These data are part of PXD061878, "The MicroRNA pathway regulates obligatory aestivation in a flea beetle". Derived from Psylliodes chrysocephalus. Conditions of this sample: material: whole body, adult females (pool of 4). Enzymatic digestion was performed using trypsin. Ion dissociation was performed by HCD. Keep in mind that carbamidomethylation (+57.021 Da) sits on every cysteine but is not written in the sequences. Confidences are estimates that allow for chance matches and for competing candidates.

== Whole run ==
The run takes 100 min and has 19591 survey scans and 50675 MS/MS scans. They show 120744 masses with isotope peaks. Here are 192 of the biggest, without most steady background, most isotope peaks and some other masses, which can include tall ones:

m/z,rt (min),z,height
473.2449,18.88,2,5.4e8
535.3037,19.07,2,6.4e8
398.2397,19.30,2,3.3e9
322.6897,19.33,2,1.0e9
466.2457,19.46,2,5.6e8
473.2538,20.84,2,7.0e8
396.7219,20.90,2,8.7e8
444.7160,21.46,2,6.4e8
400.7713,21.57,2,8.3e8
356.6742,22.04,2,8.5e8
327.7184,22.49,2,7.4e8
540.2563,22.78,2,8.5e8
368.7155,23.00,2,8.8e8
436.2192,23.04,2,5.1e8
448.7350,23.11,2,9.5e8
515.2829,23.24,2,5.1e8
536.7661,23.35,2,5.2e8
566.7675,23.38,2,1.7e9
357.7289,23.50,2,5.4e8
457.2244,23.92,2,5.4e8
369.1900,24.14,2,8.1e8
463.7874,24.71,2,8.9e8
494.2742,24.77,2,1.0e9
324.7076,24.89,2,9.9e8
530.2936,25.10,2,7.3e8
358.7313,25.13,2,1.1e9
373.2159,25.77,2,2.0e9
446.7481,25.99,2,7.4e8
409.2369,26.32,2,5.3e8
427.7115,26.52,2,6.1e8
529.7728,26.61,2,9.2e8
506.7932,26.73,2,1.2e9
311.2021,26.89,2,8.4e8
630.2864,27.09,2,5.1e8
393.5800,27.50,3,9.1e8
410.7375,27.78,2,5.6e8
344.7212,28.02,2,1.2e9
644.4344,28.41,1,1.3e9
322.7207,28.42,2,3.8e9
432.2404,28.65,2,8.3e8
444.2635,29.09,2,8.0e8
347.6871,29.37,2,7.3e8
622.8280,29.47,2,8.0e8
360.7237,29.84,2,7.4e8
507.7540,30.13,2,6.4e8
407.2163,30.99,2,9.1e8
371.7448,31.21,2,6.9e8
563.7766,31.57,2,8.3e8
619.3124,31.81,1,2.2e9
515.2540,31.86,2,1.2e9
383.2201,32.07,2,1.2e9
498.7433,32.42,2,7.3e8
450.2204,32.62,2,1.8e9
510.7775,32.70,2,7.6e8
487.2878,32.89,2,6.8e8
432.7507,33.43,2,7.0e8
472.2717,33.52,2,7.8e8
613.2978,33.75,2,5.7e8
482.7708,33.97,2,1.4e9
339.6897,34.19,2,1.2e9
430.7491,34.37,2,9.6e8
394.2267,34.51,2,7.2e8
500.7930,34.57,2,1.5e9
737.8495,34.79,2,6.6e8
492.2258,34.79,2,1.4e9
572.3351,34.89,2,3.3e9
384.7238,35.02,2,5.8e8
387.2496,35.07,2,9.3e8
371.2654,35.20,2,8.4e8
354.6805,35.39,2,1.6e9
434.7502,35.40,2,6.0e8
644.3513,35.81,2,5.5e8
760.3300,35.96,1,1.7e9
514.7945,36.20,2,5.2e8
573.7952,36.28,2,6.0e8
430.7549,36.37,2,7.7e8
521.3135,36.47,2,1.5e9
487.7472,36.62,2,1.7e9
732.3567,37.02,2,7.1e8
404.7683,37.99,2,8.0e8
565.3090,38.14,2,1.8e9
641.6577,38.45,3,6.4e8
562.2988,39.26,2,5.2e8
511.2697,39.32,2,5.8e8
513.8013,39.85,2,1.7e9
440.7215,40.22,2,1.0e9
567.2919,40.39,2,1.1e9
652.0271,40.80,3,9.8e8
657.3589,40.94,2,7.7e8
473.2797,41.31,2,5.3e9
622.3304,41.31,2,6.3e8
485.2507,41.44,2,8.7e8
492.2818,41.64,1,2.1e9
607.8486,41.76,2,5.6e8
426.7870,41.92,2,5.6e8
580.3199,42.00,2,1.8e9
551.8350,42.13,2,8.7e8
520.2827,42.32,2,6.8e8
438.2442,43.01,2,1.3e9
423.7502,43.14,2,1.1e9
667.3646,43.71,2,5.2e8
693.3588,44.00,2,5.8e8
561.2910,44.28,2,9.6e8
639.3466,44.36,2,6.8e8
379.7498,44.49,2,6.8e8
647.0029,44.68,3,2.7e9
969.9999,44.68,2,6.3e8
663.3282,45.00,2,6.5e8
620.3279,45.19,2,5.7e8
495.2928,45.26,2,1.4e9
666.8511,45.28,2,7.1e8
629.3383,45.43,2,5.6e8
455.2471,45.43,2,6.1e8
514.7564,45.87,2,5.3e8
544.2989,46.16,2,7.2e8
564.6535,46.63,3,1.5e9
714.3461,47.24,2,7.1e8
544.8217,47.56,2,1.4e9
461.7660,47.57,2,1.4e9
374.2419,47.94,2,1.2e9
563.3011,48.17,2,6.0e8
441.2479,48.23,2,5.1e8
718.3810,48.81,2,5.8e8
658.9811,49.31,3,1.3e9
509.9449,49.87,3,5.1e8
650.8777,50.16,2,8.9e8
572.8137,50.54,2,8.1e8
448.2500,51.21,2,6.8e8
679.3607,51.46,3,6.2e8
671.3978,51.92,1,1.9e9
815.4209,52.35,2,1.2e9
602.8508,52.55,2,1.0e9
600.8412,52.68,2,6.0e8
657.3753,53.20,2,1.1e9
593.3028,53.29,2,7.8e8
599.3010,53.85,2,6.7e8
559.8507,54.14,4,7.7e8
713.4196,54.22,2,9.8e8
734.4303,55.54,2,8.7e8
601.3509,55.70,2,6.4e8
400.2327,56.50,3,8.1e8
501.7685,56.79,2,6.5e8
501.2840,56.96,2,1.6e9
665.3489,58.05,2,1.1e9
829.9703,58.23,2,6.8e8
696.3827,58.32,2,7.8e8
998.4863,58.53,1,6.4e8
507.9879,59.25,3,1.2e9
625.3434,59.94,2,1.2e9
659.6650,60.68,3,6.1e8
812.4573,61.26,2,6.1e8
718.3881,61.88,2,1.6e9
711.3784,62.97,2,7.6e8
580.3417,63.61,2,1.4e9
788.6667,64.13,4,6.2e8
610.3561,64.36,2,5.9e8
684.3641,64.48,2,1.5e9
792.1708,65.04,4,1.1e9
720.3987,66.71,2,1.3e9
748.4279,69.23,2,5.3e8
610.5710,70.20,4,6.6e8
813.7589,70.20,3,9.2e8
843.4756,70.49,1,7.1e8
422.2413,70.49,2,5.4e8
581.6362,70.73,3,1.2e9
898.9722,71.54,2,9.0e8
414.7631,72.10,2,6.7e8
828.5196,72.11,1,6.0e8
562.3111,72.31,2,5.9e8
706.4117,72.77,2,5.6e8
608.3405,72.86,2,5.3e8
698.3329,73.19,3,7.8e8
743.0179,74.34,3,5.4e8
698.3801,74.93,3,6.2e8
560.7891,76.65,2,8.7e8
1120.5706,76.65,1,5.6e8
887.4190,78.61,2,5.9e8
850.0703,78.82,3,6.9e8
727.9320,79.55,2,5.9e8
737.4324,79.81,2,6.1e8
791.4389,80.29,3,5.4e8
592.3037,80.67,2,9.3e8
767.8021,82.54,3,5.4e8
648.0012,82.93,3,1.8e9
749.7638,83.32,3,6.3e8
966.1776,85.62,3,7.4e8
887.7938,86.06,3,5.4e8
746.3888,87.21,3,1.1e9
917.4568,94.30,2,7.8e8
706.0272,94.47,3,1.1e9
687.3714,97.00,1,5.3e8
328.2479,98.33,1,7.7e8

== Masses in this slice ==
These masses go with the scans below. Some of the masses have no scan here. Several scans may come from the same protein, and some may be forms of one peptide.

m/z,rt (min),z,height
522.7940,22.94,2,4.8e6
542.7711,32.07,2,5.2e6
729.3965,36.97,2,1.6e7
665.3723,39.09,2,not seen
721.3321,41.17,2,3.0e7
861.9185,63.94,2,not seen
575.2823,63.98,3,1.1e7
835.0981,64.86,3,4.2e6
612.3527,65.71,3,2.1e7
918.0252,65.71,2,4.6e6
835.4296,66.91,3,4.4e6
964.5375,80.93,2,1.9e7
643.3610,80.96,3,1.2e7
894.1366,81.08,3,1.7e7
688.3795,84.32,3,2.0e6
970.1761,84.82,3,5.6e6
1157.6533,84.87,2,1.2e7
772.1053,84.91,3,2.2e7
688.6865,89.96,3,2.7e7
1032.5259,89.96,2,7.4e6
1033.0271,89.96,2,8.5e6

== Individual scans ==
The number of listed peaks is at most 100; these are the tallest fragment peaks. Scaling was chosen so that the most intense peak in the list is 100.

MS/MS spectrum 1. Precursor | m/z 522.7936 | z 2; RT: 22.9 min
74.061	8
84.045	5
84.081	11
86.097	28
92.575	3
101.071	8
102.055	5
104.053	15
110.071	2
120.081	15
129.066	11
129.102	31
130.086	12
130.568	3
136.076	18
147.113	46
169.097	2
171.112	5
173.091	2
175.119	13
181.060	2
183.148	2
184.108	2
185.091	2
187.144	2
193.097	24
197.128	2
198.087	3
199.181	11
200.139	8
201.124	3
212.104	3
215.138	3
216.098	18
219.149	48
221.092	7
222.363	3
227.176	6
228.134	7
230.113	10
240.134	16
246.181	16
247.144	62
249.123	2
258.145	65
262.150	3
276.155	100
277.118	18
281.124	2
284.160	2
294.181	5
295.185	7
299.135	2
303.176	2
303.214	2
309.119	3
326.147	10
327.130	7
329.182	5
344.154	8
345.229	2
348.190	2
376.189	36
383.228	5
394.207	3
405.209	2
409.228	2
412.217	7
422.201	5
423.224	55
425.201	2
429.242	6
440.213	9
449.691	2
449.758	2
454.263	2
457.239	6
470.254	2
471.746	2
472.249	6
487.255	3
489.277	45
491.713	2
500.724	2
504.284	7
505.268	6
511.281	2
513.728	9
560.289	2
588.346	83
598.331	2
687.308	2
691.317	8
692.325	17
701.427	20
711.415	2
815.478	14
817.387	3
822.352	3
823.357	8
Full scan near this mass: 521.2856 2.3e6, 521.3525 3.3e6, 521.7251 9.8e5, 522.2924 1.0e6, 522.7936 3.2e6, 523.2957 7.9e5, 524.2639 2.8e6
Suggested sequence: GATNIVLNSR, probability 99%
From: Fatty acid synthase (PSYICH_LOCUS3221, A0A9P0G9W7)
Fragment assignments:
* 175.12 = y1
* 262.15 = y2
* 376.19 = y3
* 489.28 = y4
* 588.35 = y5
* 701.43 = y6
* 815.48 = y7
* 129.07 = b2
* 230.11 = b3
* 344.15 = b4
* 457.24 = b5
* 472.25 = y4-NH3
* 449.76 = y8-H2O 2+
* 212.10 = b3-H2O
* 326.15 = b4-H2O
* 327.13 = b4-NH3
* 440.21 = b5-NH3
* 101.07 = a2
* 429.24 = a5
* 329.18 = int TNI
* 74.06 = imm T
* 86.10 = imm L/I

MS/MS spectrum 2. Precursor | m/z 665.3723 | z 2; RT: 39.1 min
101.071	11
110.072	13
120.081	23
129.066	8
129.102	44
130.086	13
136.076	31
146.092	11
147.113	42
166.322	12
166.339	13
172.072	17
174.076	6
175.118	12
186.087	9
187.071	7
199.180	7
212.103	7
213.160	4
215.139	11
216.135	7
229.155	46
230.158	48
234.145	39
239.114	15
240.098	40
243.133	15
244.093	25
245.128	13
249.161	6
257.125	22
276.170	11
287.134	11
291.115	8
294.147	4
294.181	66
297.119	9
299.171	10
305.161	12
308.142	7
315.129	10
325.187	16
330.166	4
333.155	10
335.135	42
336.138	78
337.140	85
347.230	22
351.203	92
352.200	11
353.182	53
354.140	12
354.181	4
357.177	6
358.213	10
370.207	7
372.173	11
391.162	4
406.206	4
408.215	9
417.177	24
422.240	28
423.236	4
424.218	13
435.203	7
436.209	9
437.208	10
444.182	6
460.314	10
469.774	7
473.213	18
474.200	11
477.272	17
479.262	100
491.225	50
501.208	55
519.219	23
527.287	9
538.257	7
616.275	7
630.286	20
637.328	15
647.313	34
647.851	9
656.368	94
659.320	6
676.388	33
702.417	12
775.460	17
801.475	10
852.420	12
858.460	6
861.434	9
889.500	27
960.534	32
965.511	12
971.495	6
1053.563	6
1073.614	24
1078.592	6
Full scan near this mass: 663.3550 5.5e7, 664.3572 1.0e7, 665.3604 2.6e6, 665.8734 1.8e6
Suggested sequence: QQLANVSEIISK, probability 99%
From: Fatty acid synthase (PSYICH_LOCUS3221, A0A9P0G9W7)
Fragment assignments:
* 147.11 = y1
* 234.15 = y2
* 347.23 = y3
* 460.31 = y4
* 676.39 = y6
* 775.46 = y7
* 889.50 = y8
* 960.53 = y9
* 1073.61 = y10
* 257.13 = b2
* 370.21 = b3
* 129.10 = y1-H2O
* 130.09 = y1-NH3
* 216.14 = y2-H2O
* 239.11 = b2-H2O
* 240.10 = b2-NH3
* 352.20 = b3-H2O
* 353.18 = b3-NH3
* 423.24 = b4-H2O
* 424.22 = b4-NH3
* 538.26 = b5-NH3
* 637.33 = b6-NH3
* 852.42 = b8-H2O
* 965.51 = b9-H2O
* 1078.59 = b10-H2O
* 101.07 = a1
* 656.37 = parent-H2O 2+
* 299.17 = int LAN
* 330.17 = int SEI

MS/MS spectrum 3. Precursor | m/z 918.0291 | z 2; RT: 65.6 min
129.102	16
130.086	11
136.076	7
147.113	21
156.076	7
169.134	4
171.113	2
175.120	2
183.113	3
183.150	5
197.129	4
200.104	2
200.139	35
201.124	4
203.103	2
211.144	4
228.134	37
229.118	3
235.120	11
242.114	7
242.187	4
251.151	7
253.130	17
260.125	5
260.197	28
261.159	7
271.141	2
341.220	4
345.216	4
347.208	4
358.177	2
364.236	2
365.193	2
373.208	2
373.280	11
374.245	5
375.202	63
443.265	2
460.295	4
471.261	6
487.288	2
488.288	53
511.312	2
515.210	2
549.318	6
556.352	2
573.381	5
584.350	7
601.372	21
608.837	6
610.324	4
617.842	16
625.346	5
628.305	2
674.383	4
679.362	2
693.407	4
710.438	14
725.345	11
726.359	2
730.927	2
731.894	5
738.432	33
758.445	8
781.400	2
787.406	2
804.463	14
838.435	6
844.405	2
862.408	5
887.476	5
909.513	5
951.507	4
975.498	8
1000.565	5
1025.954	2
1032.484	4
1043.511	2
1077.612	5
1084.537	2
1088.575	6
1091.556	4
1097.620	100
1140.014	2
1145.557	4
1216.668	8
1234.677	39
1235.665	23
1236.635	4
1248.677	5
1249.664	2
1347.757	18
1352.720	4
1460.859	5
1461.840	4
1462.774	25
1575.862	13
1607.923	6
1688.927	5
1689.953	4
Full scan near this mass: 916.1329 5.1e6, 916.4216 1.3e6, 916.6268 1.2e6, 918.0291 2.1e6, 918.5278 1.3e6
Suggested sequence: NIFLLHPIEGNVDILK, probability 99%
From: Fatty acid synthase (PSYICH_LOCUS3221, A0A9P0G9W7)
Fragment assignments:
* 147.11 = y1
* 260.20 = y2
* 373.28 = y3
* 758.45 = y7
* 887.48 = y8
* 1000.57 = y9
* 1097.62 = y10
* 549.32 = y10 2+
* 1234.68 = y11
* 617.84 = y11 2+
* 1460.86 = y13
* 730.93 = y13 2+
* 1607.92 = y14
* 804.46 = y14 2+
* 228.13 = b2
* 375.20 = b3
* 488.29 = b4
* 601.37 = b5
* 738.43 = b6
* 1077.61 = b9
* 1248.68 = b11
* 1347.76 = b12
* 674.38 = b12 2+
* 1462.77 = b13
* 731.89 = b13 2+
* 1575.86 = b14
* 1688.93 = b15
* 129.10 = y1-H2O
* 130.09 = y1-NH3
* 242.19 = y2-H2O
* 1216.67 = y11-H2O
* 608.84 = y11-H2O 2+
* 358.18 = b3-NH3
* 471.26 = b4-NH3
* 584.35 = b5-NH3
* 200.14 = a2
* 347.21 = a3
* 460.30 = a4
* 573.38 = a5
* 710.44 = a6
* 909.51 = parent-NH3 2+
* 183.15 = int PI-CO
* 201.12 = int DI-CO
* 211.14 = int PI
* 229.12 = int DI
* 235.12 = int HP
* 251.15 = int LH
* 261.16 = int IF
* 271.14 = int GNV
* 364.24 = int LLH
* 374.25 = int IFL
* 610.32 = int PIEGNV

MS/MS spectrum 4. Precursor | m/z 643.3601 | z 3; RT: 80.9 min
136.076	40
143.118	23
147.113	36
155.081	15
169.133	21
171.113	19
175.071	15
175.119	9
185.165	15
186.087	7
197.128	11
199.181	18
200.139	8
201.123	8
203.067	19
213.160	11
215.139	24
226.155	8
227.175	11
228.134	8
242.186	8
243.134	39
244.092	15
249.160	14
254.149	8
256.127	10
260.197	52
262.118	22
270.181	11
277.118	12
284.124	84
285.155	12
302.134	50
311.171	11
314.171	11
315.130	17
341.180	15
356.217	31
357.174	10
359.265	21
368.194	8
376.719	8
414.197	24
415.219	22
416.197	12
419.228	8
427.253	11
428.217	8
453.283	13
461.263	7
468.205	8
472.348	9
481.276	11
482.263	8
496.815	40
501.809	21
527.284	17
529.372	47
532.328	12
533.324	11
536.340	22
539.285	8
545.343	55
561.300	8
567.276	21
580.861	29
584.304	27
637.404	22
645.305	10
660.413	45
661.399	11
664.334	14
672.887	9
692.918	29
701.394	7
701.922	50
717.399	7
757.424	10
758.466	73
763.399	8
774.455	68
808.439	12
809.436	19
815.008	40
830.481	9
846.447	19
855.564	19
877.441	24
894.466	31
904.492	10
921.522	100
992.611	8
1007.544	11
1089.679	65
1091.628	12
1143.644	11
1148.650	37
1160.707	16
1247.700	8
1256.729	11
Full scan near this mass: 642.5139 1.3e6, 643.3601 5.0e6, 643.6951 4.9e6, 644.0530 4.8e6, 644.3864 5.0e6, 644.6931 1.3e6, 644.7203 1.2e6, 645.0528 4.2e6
Suggested sequence: VANELGPVGGIFNMGLVLK, probability 99%
From: Fatty acid synthase (PSYICH_LOCUS3221, A0A9P0G9W7)
Fragment assignments:
* 147.11 = y1
* 260.20 = y2
* 359.27 = y3
* 472.35 = y4
* 529.37 = y5
* 660.41 = y6
* 774.46 = y7
* 921.52 = y8
* 461.26 = y8 2+
* 1091.63 = y10
* 1148.65 = y11
* 1247.70 = y12
* 672.89 = y13 2+
* 701.39 = y14 2+
* 171.11 = b2
* 285.16 = b3
* 414.20 = b4
* 527.28 = b5
* 584.30 = b6
* 894.47 = b10
* 1007.54 = b11
* 242.19 = y2-H2O
* 757.42 = y7-NH3
* 904.49 = y8-NH3
* 567.28 = b6-NH3
* 664.33 = b7-NH3
* 763.40 = b8-NH3
* 877.44 = b10-NH3
* 143.12 = a2
* 228.13 = int GGI
* 254.15 = int GPV
* 270.18 = int GLV
* 311.17 = int GPVG
* 315.13 = int ANE
* 357.17 = int NEL
* 416.20 = int NMGL
Another precursor seems to contribute: DSVLIEIAPHGLLQAILK, charge 3, m/z 644.05; its peaks: b2 203.07, b3 302.13, b4 415.22, y8 855.56, y10 1089.68, y11 1160.71

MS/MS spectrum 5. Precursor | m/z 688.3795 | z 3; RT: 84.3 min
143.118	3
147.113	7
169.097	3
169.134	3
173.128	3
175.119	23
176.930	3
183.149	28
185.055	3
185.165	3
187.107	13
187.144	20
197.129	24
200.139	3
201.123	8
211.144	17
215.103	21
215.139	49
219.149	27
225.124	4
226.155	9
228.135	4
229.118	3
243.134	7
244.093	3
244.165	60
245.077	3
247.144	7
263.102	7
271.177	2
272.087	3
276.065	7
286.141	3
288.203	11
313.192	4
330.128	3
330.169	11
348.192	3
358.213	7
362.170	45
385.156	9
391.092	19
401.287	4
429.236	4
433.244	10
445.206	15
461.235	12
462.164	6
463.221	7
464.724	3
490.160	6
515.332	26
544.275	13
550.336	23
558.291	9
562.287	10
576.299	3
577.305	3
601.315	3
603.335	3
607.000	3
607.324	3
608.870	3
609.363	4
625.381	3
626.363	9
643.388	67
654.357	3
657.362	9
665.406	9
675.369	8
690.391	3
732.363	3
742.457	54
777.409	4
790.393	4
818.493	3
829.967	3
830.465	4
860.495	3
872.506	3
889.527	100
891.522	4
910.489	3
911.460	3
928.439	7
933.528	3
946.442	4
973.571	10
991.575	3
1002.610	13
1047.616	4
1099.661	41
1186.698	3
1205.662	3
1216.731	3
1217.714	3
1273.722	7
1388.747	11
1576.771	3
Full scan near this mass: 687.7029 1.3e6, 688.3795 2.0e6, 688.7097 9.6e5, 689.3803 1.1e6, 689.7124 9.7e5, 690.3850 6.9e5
Suggested sequence: VDFVTIDSSPIFVQNLLR, probability 99%
From: Fatty acid synthase (PSYICH_LOCUS3221, A0A9P0G9W7)
Fragment assignments:
* 175.12 = y1
* 288.20 = y2
* 401.29 = y3
* 515.33 = y4
* 643.39 = y5
* 742.46 = y6
* 889.53 = y7
* 1002.61 = y8
* 1099.66 = y9
* 550.34 = y9 2+
* 1186.70 = y10
* 1273.72 = y11
* 1388.75 = y12
* 215.10 = b2
* 362.17 = b3
* 461.24 = b4
* 562.29 = b5
* 675.37 = b6
* 790.39 = b7
* 271.18 = y2-NH3
* 626.36 = y5-NH3
* 872.51 = y7-NH3
* 544.28 = b5-H2O
* 657.36 = b6-H2O
* 946.44 = b9-H2O
* 187.11 = a2
* 433.24 = a4
* 173.13 = int VT-CO
* 183.15 = int PI-CO
* 187.14 = int TI-CO
* 197.13 = int TI-H2O
* 200.14 = int VQ-CO
* 201.12 = int VT
* 211.14 = int PI
* 215.14 = int TI
* 219.15 = int FV-CO
* 228.14 = int VQ
* 229.12 = int ID
* 247.14 = int FV
* 263.10 = int DF
* 348.19 = int FVT
* 358.21 = int PIF
* 429.24 = int VTID
* 463.22 = int DFVT

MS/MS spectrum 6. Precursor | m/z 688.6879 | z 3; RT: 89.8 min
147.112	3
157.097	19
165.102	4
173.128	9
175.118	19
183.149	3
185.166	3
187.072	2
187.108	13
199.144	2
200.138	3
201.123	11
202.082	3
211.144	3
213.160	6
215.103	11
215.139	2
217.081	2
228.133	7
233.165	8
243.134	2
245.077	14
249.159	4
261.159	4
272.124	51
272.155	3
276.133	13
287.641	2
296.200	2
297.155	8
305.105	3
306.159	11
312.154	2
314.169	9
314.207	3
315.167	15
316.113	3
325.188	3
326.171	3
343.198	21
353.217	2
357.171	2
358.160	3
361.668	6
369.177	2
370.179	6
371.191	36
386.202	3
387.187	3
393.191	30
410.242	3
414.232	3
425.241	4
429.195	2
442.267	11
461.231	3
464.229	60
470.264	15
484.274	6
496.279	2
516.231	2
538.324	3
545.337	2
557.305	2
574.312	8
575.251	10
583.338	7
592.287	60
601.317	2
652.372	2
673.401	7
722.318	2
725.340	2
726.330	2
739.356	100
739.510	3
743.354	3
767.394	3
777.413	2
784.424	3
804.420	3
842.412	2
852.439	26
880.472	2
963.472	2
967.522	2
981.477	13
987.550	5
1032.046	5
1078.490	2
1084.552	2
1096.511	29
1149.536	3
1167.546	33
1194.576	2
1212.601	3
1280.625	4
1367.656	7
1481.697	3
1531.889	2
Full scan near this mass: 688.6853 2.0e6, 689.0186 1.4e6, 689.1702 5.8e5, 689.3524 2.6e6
Suggested sequence: GVDVVLNSLADELFQASMR, probability 99%
From: Fatty acid synthase (PSYICH_LOCUS3221, A0A9P0G9W7)
Fragment assignments:
* 175.12 = y1
* 306.16 = y2
* 393.19 = y3
* 464.23 = y4
* 592.29 = y5
* 739.36 = y6
* 370.18 = y6 2+
* 852.44 = y7
* 981.48 = y8
* 1096.51 = y9
* 1167.55 = y10
* 1280.63 = y11
* 1367.66 = y12
* 1481.70 = y13
* 157.10 = b2
* 272.12 = b3
* 371.19 = b4
* 470.26 = b5
* 583.34 = b6
* 784.42 = b8
* 1212.60 = b12
* 287.64 = y5-H2O 2+
* 361.67 = y6-NH3 2+
* 963.47 = y8-H2O
* 1078.49 = y9-H2O
* 1149.54 = y10-H2O
* 767.39 = b8-NH3
* 880.47 = b9-NH3
* 343.20 = a4
* 442.27 = a5
* 173.13 = int SL-CO
* 185.17 = int VL-CO
* 187.07 = int AD
* 187.11 = int VD-CO
* 199.14 = int VV
* 200.14 = int LN-CO
* 201.12 = int SL
* 202.08 = int NS
* 213.16 = int VL
* 215.10 = int VD
* 215.14 = int EL-CO
* 217.08 = int DE-CO
* 228.13 = int LN
* 233.17 = int LF-CO
* 243.13 = int EL
* 245.08 = int DE
* 261.16 = int LF
* 276.13 = int FQ
* 297.16 = int LNS-H2O
* 314.17 = int VDV
* 315.17 = int LNS
* 316.11 = int ADE
* 358.16 = int DEL
* 386.20 = int NSLA
* 387.19 = int SLAD
* 414.23 = int VLNS
* 429.20 = int LADE

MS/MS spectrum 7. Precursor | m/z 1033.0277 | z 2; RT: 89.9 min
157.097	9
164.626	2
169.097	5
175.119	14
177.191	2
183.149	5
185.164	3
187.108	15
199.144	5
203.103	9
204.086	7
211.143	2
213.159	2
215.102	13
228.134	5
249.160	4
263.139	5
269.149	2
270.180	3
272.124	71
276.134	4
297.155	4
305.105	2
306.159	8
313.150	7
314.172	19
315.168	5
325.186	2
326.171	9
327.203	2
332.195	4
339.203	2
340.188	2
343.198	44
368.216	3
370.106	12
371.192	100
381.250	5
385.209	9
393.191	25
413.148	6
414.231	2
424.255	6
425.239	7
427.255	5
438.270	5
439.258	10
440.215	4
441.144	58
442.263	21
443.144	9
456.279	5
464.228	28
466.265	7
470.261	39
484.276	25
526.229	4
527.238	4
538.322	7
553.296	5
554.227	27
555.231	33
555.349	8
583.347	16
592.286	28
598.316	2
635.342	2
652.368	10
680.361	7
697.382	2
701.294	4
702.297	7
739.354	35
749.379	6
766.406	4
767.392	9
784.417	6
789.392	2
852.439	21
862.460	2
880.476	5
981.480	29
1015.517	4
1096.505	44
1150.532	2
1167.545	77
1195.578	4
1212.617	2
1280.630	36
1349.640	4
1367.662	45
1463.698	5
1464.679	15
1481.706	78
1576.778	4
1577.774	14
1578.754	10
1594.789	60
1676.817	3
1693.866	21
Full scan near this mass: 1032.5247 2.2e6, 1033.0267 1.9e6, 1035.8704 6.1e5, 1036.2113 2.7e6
Suggested sequence: GVDVVLNSLADELFQASMR with an M+1 precursor, probability 99%
From: Fatty acid synthase (PSYICH_LOCUS3221, A0A9P0G9W7)
Fragment assignments:
* 175.12 = y1
* 306.16 = y2
* 393.19 = y3
* 464.23 = y4
* 592.29 = y5
* 739.35 = y6
* 852.44 = y7
* 981.48 = y8
* 1096.51 = y9
* 1167.55 = y10
* 1280.63 = y11
* 1367.66 = y12
* 1481.71 = y13
* 1594.79 = y14
* 1693.87 = y15
* 157.10 = b2
* 272.12 = b3
* 371.19 = b4
* 470.26 = b5
* 583.35 = b6
* 697.38 = b7
* 784.42 = b8
* 1212.62 = b12
* 1349.64 = y12-H2O
* 1463.70 = y13-H2O
* 1464.68 = y13-NH3
* 1576.78 = y14-H2O
* 1577.77 = y14-NH3
* 1676.82 = y15-NH3
* 680.36 = b7-NH3
* 766.41 = b8-H2O
* 767.39 = b8-NH3
* 880.48 = b9-NH3
* 1195.58 = b12-NH3
* 343.20 = a4
* 442.26 = a5
* 555.35 = a6
* 185.16 = int VL-CO
* 187.11 = int VD-CO
* 199.14 = int VV
* 213.16 = int VL
* 215.10 = int VD
* 228.13 = int LN
* 276.13 = int FQ
* 297.16 = int LNS-H2O
* 314.17 = int VDV
* 315.17 = int LNS
* 327.20 = int VLN
* 414.23 = int VLNS
* 427.26 = int DVVL

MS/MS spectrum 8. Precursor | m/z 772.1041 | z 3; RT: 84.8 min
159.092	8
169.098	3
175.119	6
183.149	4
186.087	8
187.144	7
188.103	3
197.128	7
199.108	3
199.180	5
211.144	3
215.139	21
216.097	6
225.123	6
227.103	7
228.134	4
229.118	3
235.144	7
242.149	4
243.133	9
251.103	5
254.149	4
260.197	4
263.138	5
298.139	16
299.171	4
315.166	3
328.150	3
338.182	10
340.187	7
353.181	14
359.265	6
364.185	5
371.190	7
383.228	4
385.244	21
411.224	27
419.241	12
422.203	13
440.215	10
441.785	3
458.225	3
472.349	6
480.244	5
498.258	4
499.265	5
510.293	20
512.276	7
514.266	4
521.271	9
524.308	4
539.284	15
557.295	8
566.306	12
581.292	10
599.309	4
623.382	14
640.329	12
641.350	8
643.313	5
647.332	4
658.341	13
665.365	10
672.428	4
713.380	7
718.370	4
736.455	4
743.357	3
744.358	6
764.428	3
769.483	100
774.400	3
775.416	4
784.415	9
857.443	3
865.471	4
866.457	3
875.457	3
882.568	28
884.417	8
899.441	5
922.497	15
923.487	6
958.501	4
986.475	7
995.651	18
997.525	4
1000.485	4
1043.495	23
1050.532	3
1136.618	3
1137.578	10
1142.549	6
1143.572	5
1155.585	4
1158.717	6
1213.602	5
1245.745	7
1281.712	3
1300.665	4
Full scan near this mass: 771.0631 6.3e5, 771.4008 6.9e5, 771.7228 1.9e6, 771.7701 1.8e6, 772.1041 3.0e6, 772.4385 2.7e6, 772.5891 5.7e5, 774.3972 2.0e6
Suggested sequence: EIQSVTPELASYLIPAEIVIK with an M+1 precursor, probability 99%
From: Fatty acid synthase (PSYICH_LOCUS3221, A0A9P0G9W7)
Fragment assignments:
* 260.20 = y2
* 359.27 = y3
* 472.35 = y4
* 672.43 = y6
* 769.48 = y7
* 385.24 = y7 2+
* 882.57 = y8
* 441.79 = y8 2+
* 995.65 = y9
* 1158.72 = y10
* 1245.75 = y11
* 623.38 = y11 2+
* 243.13 = b2
* 371.19 = b3
* 458.23 = b4
* 557.30 = b5
* 658.34 = b6
* 997.53 = b9
* 1155.59 = b11
* 225.12 = b2-H2O
* 353.18 = b3-H2O
* 440.22 = b4-H2O
* 539.28 = b5-H2O
* 640.33 = b6-H2O
* 1137.58 = b11-H2O
* 215.14 = a2
* 169.10 = int PA
* 183.15 = int IP-CO
* 188.10 = int QS-CO
* 199.11 = int TP
* 211.14 = int IP
* 216.10 = int QS
* 227.10 = int PE
* 242.15 = int IQ
* 251.10 = int SY
* 298.14 = int PAE
* 315.17 = int QSV
* 328.15 = int TPE
* 340.19 = int PEL
* 364.19 = int SYL
* 411.22 = int PELA
* 498.26 = int PELAS
* 510.29 = int PAEIV

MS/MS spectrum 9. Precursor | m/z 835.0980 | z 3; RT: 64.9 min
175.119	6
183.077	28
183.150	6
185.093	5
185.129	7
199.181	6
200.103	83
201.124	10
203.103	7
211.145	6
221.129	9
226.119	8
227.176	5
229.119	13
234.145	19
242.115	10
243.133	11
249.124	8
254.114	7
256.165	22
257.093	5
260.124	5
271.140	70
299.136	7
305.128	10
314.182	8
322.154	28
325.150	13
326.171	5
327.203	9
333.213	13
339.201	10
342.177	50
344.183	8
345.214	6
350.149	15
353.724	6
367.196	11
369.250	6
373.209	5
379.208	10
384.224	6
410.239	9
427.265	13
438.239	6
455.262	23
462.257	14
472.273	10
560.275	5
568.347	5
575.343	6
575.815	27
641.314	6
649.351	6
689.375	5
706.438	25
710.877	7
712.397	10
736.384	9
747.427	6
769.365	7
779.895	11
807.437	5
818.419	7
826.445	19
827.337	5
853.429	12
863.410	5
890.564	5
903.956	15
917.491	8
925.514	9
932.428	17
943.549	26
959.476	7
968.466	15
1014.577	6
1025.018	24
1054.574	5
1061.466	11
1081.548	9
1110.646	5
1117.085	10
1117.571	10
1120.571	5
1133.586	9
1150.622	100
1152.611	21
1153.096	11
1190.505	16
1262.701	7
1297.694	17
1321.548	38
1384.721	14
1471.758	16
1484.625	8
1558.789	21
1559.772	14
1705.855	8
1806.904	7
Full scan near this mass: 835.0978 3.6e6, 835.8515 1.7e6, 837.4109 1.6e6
Suggested sequence: AQAAILETFSSSFPQVNHLEVSK, probability 99%
From: Fatty acid synthase (PSYICH_LOCUS3221, A0A9P0G9W7)
Fragment assignments:
* 234.15 = y2
* 333.21 = y3
* 462.26 = y4
* 575.34 = y5
* 712.40 = y6
* 826.45 = y7
* 925.51 = y8
* 1150.62 = y10
* 575.82 = y10 2+
* 1297.69 = y11
* 649.35 = y11 2+
* 1384.72 = y12
* 1471.76 = y13
* 736.38 = y13 2+
* 1558.79 = y14
* 779.90 = y14 2+
* 1705.86 = y15
* 853.43 = y15 2+
* 1806.90 = y16
* 903.96 = y16 2+
* 968.47 = y17 2+
* 1025.02 = y18 2+
* 1081.55 = y19 2+
* 1117.09 = y20 2+
* 1152.61 = y21 2+
* 200.10 = b2
* 271.14 = b3
* 342.18 = b4
* 455.26 = b5
* 568.35 = b6
* 1133.59 = y10-NH3
* 959.48 = y17-H2O 2+
* 183.08 = b2-NH3
* 254.11 = b3-NH3
* 325.15 = b4-NH3
* 438.24 = b5-NH3
* 314.18 = a4
* 427.27 = a5
* 185.13 = int AI
* 199.18 = int IL-CO
* 201.12 = int EV-CO
* 221.13 = int TF-CO
* 226.12 = int PQ
* 227.18 = int IL
* 229.12 = int EV
* 243.13 = int LE
* 249.12 = int TF
* 256.17 = int AAI
* 326.17 = int LET-H2O
* 344.18 = int LET
* 369.25 = int AAIL
* 384.22 = int QAAI
* 689.38 = int PQVNHL

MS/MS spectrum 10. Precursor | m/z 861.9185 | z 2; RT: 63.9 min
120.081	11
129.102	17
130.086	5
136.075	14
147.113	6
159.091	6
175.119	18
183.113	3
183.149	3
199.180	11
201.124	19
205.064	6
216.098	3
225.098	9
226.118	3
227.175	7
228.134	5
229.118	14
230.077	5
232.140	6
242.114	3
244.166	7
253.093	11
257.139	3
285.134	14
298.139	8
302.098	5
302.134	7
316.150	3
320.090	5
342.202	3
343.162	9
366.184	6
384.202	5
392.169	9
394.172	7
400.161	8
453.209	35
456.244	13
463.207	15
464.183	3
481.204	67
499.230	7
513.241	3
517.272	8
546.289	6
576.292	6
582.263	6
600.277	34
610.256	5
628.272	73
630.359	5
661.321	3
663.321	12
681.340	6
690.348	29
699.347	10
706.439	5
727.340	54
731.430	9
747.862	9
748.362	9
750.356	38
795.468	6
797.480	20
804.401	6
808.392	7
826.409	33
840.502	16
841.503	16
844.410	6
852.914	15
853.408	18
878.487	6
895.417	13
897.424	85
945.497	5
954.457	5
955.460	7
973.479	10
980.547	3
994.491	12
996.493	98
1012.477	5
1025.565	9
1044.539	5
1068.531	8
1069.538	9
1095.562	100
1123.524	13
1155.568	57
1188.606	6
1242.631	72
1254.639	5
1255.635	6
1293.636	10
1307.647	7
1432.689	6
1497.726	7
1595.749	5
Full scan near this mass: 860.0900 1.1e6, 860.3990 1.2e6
Suggested sequence: DLDHFVVFSSIACGR, probability 99%
From: Fatty acid synthase (PSYICH_LOCUS3221, A0A9P0G9W7)
Fragment assignments:
* 175.12 = y1
* 232.14 = y2
* 392.17 = y3
* 463.21 = y4
* 576.29 = y5
* 663.32 = y6
* 750.36 = y7
* 897.42 = y8
* 996.49 = y9
* 1095.56 = y10
* 1242.63 = y11
* 690.35 = y12 2+
* 747.86 = y13 2+
* 804.40 = y14 2+
* 229.12 = b2
* 481.20 = b4
* 628.27 = b5
* 727.34 = b6
* 826.41 = b7
* 973.48 = b8
* 681.34 = y12-H2O 2+
* 610.26 = b5-H2O
* 808.39 = b7-H2O
* 955.46 = b8-H2O
* 201.12 = a2
* 316.15 = a3
* 453.21 = a4
* 600.28 = a5
* 699.35 = a6
* 852.91 = parent-H2O 2+
* 853.41 = parent-NH3 2+
* 225.10 = int DH-CO
* 253.09 = int DH
* 257.14 = int HF-CO
* 285.13 = int HF
* 384.20 = int HFV
* 400.16 = int DHF
* 499.23 = int DHFV
* 120.08 = imm F
* 748.36 = y13 2+ isotope

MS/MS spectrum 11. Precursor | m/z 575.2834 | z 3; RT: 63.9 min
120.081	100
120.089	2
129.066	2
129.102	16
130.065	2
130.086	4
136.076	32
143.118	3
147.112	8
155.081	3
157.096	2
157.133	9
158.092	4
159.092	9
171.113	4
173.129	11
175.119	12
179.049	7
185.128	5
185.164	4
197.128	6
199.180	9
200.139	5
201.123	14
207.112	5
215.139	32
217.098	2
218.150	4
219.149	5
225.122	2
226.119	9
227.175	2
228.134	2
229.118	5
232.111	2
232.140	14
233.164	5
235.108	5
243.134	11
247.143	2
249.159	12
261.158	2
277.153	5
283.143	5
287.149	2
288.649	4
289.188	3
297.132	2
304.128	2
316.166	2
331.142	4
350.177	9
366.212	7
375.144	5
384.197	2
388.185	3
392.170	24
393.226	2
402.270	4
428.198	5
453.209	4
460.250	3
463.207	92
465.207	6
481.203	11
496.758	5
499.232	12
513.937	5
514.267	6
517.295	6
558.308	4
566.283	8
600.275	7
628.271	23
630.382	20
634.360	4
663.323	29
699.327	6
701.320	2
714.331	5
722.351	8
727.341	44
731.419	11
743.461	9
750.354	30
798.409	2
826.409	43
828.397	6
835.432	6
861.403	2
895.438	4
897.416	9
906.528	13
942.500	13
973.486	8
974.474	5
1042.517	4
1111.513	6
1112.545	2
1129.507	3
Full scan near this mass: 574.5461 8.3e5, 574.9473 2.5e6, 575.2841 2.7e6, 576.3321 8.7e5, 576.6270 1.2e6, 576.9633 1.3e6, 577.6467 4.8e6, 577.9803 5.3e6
Suggested sequence: DLDHFVVFSSIACGR with an M+1 precursor, probability 99%
From: Fatty acid synthase (PSYICH_LOCUS3221, A0A9P0G9W7)
Fragment assignments:
* 175.12 = y1
* 232.14 = y2
* 392.17 = y3
* 463.21 = y4
* 288.65 = y5 2+
* 663.32 = y6
* 750.35 = y7
* 897.42 = y8
* 229.12 = b2
* 481.20 = b4
* 628.27 = b5
* 727.34 = b6
* 826.41 = b7
* 158.09 = y1-NH3
* 375.14 = y3-NH3
* 201.12 = a2
* 453.21 = a4
* 600.28 = a5
* 798.41 = a7
* 157.13 = int IA-CO
* 185.13 = int IA
* 207.11 = int FS-CO
* 217.10 = int FS-H2O
* 219.15 = int FV-CO
* 235.11 = int FS
* 247.14 = int FV
* 499.23 = int DHFV
* 120.08 = imm F

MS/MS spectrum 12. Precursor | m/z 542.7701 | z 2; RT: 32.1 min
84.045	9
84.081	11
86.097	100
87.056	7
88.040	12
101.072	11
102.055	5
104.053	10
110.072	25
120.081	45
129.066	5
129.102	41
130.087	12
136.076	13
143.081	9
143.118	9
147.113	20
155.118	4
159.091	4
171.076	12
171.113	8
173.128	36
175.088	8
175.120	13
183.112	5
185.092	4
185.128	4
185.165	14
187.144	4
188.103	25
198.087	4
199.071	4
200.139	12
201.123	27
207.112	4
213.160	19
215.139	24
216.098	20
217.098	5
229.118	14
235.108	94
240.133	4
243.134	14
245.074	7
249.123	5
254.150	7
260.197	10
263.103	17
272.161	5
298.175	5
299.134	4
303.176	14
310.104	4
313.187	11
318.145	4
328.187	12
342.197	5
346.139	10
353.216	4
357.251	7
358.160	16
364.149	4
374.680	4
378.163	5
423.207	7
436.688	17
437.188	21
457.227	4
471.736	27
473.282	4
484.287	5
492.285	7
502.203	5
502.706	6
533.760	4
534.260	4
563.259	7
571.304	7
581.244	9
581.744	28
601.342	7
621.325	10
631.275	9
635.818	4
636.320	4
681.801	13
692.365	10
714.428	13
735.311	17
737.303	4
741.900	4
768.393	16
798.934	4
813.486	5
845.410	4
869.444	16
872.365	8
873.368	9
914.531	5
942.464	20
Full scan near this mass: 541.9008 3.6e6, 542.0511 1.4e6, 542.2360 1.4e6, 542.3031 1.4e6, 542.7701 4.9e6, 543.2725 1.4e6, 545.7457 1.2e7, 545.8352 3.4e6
Suggested sequence: NTTFETMIK, probability 99%
From: Fatty acid synthase (PSYICH_LOCUS3221, A0A9P0G9W7)
Fragment assignments:
* 147.11 = y1
* 260.20 = y2
* 492.29 = y4
* 621.33 = y5
* 768.39 = y6
* 869.44 = y7
* 216.10 = b2
* 129.10 = y1-H2O
* 130.09 = y1-NH3
* 198.09 = b2-H2O
* 199.07 = b2-NH3
* 299.13 = b3-H2O
* 87.06 = a1
* 188.10 = a2
* 534.26 = parent-NH3 2+
* 378.16 = int TFE
* 84.05 = imm E-H2O
* 84.08 = imm K-NH3
* 86.10 = imm L/I
* 102.06 = imm E
* 104.05 = imm M
* 120.08 = imm F
Another precursor seems to contribute: DFTVSAMHGDMEQR, charge 3, m/z 541.90; its peaks: y1 175.12, b2 263.10, y2 303.18, b3 364.15, y4 563.26, y6 735.31, y7 872.37

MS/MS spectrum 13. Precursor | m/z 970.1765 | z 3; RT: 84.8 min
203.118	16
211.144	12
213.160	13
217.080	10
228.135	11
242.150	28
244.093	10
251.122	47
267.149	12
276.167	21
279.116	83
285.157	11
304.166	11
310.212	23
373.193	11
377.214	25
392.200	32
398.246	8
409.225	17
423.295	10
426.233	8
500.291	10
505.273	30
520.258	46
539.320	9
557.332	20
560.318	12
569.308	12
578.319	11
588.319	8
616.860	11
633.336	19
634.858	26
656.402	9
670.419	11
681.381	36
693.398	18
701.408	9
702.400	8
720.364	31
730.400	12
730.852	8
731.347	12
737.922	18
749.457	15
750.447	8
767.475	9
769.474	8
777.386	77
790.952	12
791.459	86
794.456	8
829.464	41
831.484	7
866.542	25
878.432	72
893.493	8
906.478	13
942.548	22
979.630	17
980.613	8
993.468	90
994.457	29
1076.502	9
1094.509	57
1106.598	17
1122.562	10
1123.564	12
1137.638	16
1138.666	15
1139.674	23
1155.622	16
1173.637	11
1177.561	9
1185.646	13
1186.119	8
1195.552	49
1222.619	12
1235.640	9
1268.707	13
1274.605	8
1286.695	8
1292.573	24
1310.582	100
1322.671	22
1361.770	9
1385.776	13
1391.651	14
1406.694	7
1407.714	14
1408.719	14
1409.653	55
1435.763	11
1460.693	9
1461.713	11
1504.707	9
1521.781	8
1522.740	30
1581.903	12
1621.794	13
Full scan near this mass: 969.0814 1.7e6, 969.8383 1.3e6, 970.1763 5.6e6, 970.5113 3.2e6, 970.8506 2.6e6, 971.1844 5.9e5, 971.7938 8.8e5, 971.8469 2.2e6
Suggested sequence: FMLQPLVIGSSIVLVDTTDTGSQQTTR with an M+1 precursor, probability 99%
From: Fatty acid synthase (PSYICH_LOCUS3221, A0A9P0G9W7)
Fragment assignments:
* 276.17 = y2
* 377.21 = y3
* 505.27 = y4
* 633.34 = y5
* 720.36 = y6
* 777.39 = y7
* 878.43 = y8
* 993.47 = y9
* 1094.51 = y10
* 1195.55 = y11
* 1310.58 = y12
* 1409.65 = y13
* 1522.74 = y14
* 1621.79 = y15
* 279.12 = b2
* 392.20 = b3
* 520.26 = b4
* 730.40 = b6
* 829.46 = b7
* 942.55 = b8
* 1173.64 = b11
* 1385.78 = b13
* 1076.50 = y10-H2O
* 1292.57 = y12-H2O
* 1391.65 = y13-H2O
* 1186.12 = y23-NH3 2+
* 1155.62 = b11-H2O
* 1268.71 = b12-H2O
* 251.12 = a2
* 702.40 = a6
* 211.14 = int PL
* 213.16 = int LV
* 217.08 = int DT
* 242.15 = int LQ
* 310.21 = int PLV
* 373.19 = int MLQ
* 423.30 = int PLVI

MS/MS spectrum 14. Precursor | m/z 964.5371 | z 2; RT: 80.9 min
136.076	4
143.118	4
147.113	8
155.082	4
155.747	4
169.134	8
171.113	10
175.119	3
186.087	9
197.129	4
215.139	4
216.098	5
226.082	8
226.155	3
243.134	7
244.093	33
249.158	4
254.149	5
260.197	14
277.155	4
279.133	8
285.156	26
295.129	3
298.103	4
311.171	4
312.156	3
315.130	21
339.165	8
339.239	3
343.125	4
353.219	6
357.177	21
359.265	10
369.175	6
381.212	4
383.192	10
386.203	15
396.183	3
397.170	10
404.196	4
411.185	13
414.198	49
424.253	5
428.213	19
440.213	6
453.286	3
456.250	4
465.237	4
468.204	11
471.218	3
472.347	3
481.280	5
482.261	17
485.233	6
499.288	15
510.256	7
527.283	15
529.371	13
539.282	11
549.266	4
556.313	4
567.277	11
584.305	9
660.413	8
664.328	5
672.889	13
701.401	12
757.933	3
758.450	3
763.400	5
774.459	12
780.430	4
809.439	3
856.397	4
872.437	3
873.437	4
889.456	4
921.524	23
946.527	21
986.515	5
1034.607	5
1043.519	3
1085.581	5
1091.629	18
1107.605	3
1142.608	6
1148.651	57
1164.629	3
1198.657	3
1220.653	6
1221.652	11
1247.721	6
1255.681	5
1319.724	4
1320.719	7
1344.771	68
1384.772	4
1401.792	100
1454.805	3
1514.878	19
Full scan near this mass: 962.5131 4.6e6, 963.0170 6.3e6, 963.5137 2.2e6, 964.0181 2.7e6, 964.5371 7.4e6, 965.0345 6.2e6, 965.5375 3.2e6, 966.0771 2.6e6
Same neutral mass as scan 4, at another charge and at about the same time. Recurring here: scan 4's y6, y7, y8, y10, y11, y12, y13 2+ and y14 2+.
Suggested sequence: VANELGPVGGIFNMGLVLK, probability 99%
From: Fatty acid synthase (PSYICH_LOCUS3221, A0A9P0G9W7)
Fragment assignments:
* 147.11 = y1
* 260.20 = y2
* 359.27 = y3
* 472.35 = y4
* 529.37 = y5
* 660.41 = y6
* 774.46 = y7
* 921.52 = y8
* 1034.61 = y9
* 1091.63 = y10
* 1148.65 = y11
* 1247.72 = y12
* 1344.77 = y13
* 672.89 = y13 2+
* 1401.79 = y14
* 701.40 = y14 2+
* 1514.88 = y15
* 171.11 = b2
* 285.16 = b3
* 414.20 = b4
* 527.28 = b5
* 584.31 = b6
* 780.43 = b8
* 1384.77 = y14-NH3
* 397.17 = b4-NH3
* 510.26 = b5-NH3
* 567.28 = b6-NH3
* 664.33 = b7-NH3
* 763.40 = b8-NH3
* 143.12 = a2
* 386.20 = a4
* 499.29 = a5
* 556.31 = a6
* 155.08 = int GP
* 169.13 = int PV-CO
* 186.09 = int AN
* 197.13 = int PV
* 215.14 = int EL-CO
* 216.10 = int NE-CO
* 226.08 = int NE-H2O
* 243.13 = int EL
* 244.09 = int NE
* 254.15 = int GPV
* 311.17 = int GPVG
* 315.13 = int ANE
* 339.17 = int NEL-H2O
* 357.18 = int NEL
* 424.25 = int PVGGI
* 428.21 = int ANEL

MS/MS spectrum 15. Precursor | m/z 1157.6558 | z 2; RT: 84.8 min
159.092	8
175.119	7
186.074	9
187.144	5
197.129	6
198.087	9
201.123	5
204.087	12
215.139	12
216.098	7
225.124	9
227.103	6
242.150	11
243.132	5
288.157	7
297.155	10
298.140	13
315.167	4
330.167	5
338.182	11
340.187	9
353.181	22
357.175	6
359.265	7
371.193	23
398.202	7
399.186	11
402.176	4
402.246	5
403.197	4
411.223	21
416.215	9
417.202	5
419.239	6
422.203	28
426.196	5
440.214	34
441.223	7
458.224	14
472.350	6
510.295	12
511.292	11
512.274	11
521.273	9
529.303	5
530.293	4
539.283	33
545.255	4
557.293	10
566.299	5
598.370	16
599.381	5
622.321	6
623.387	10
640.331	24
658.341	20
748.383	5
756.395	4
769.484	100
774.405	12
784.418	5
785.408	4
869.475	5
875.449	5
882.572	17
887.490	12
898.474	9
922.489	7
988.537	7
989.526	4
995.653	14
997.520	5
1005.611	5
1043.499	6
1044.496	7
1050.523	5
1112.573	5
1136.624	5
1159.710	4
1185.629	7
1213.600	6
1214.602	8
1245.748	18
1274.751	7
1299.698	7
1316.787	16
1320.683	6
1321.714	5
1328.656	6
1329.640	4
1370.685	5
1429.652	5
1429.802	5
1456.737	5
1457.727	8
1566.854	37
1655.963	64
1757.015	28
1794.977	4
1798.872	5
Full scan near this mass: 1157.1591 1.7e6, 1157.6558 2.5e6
Suggested sequence: EIQSVTPELASYLIPAEIVIK with an M+1 precursor, probability 99%
From: Fatty acid synthase (PSYICH_LOCUS3221, A0A9P0G9W7)
Fragment assignments:
* 359.27 = y3
* 472.35 = y4
* 769.48 = y7
* 882.57 = y8
* 995.65 = y9
* 1245.75 = y11
* 1316.79 = y12
* 1655.96 = y15
* 1757.02 = y16
* 243.13 = b2
* 371.19 = b3
* 458.22 = b4
* 557.29 = b5
* 658.34 = b6
* 997.52 = b9
* 225.12 = b2-H2O
* 353.18 = b3-H2O
* 440.21 = b4-H2O
* 539.28 = b5-H2O
* 640.33 = b6-H2O
* 215.14 = a2
* 198.09 = int QS-H2O
* 201.12 = int VT
* 216.10 = int QS
* 227.10 = int PE
* 242.15 = int IQ
* 288.16 = int SVT
* 297.16 = int QSV-H2O
* 298.14 = int PAE
* 315.17 = int QSV
* 340.19 = int PEL
* 411.22 = int PELA
* 416.22 = int QSVT
* 510.30 = int PAEIV

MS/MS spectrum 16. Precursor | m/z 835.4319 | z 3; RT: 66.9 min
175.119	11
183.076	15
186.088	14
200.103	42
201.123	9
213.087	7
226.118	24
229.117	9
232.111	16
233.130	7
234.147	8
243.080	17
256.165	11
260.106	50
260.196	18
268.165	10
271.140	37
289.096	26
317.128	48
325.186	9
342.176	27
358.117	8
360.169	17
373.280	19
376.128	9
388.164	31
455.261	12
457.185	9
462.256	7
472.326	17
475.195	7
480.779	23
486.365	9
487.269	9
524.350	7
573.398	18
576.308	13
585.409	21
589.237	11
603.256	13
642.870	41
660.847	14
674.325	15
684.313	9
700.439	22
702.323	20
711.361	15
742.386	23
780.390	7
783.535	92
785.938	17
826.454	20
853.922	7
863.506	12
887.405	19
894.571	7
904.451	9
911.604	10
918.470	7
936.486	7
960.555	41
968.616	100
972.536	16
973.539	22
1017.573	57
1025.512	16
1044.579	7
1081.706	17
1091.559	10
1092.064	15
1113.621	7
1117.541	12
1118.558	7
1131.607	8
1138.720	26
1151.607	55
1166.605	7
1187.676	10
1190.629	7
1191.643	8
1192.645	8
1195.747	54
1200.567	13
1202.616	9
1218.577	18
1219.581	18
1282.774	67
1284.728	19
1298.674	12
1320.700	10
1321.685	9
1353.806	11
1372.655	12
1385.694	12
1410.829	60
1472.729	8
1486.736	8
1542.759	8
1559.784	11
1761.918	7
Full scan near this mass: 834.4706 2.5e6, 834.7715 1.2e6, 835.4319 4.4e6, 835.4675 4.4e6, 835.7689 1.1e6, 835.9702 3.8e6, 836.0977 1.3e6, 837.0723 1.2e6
Against scan 9, the neutral mass is about 1.00 Da heavier. Shared peaks include scan 9's b2, b3, b4, b5, y2 and y4. Moved by the same mass, divided by the ion's charge: scan 9's y10 to 1151.61, y10 2+ to 576.31, y11 to 1298.67, y12 to 1385.69, y13 to 1472.73.
Suggested sequence: AQAAILETFSSSFPQ(+0.98)VNHLEVSK, probability 80%; or AQAAILETFSSSFPQVN(+0.98)HLEVSK, probability 5%
The peaks do not settle the modification site.
From: Fatty acid synthase (PSYICH_LOCUS3221, A0A9P0G9W7)
Fragment assignments, assuming the first:
* 234.15 = y2
* 462.26 = y4
* 1151.61 = y10
* 576.31 = y10 2+
* 1298.67 = y11
* 1385.69 = y12
* 1472.73 = y13
* 1559.78 = y14
* 780.39 = y14 2+
* 853.92 = y15 2+
* 904.45 = y16 2+
* 1025.51 = y18 2+
* 200.10 = b2
* 271.14 = b3
* 342.18 = b4
* 455.26 = b5
* 1542.76 = y14-NH3
* 183.08 = b2-NH3

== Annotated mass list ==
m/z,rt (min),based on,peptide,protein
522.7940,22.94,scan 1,GATNIVLNSR,Fatty acid synthase (A0A9P0G9W7)
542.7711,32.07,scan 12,NTTFETMIK,Fatty acid synthase (A0A9P0G9W7)
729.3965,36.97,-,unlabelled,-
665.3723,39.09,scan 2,QQLANVSEIISK,Fatty acid synthase (A0A9P0G9W7)
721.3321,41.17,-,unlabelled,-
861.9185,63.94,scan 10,DLDHFVVFSSIACGR,Fatty acid synthase (A0A9P0G9W7)
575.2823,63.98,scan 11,DLDHFVVFSSIACGR with an M+1 precursor,Fatty acid synthase (A0A9P0G9W7)
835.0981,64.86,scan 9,AQAAILETFSSSFPQVNHLEVSK,Fatty acid synthase (A0A9P0G9W7)
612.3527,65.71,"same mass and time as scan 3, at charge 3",NIFLLHPIEGNVDILK,Fatty acid synthase (A0A9P0G9W7)
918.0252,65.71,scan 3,NIFLLHPIEGNVDILK,Fatty acid synthase (A0A9P0G9W7)
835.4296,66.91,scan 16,AQAAILETFSSSFPQ(+0.98)VNHLEVSK (site uncertain),Fatty acid synthase (A0A9P0G9W7)
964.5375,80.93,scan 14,VANELGPVGGIFNMGLVLK,Fatty acid synthase (A0A9P0G9W7)
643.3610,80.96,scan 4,VANELGPVGGIFNMGLVLK,Fatty acid synthase (A0A9P0G9W7)
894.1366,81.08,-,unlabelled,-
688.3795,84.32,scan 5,VDFVTIDSSPIFVQNLLR,Fatty acid synthase (A0A9P0G9W7)
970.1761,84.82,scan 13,FMLQPLVIGSSIVLVDTTDTGSQQTTR with an M+1 precursor,Fatty acid synthase (A0A9P0G9W7)
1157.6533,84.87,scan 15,EIQSVTPELASYLIPAEIVIK with an M+1 precursor,Fatty acid synthase (A0A9P0G9W7)
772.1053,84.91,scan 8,EIQSVTPELASYLIPAEIVIK with an M+1 precursor,Fatty acid synthase (A0A9P0G9W7)
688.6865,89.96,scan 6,GVDVVLNSLADELFQASMR,Fatty acid synthase (A0A9P0G9W7)
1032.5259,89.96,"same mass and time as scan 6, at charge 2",GVDVVLNSLADELFQASMR,Fatty acid synthase (A0A9P0G9W7)
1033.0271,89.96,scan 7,GVDVVLNSLADELFQASMR with an M+1 precursor,Fatty acid synthase (A0A9P0G9W7)

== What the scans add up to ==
- Scans 1, 2, 3, 4, 5, 6, 7, 8, 9, 10, 11, 12, 13, 14, 15 and 16: 11 peptides of Fatty acid synthase (PSYICH_LOCUS3221, A0A9P0G9W7). These scans cover residues 1558-1566, 1573-1591, 1739-1748, 1790-1808, 1844-1858, 1929-1955, 2037-2057, 2067-2082, 2152-2169, 2182-2204 and 2214-2225 of its 2318 residues.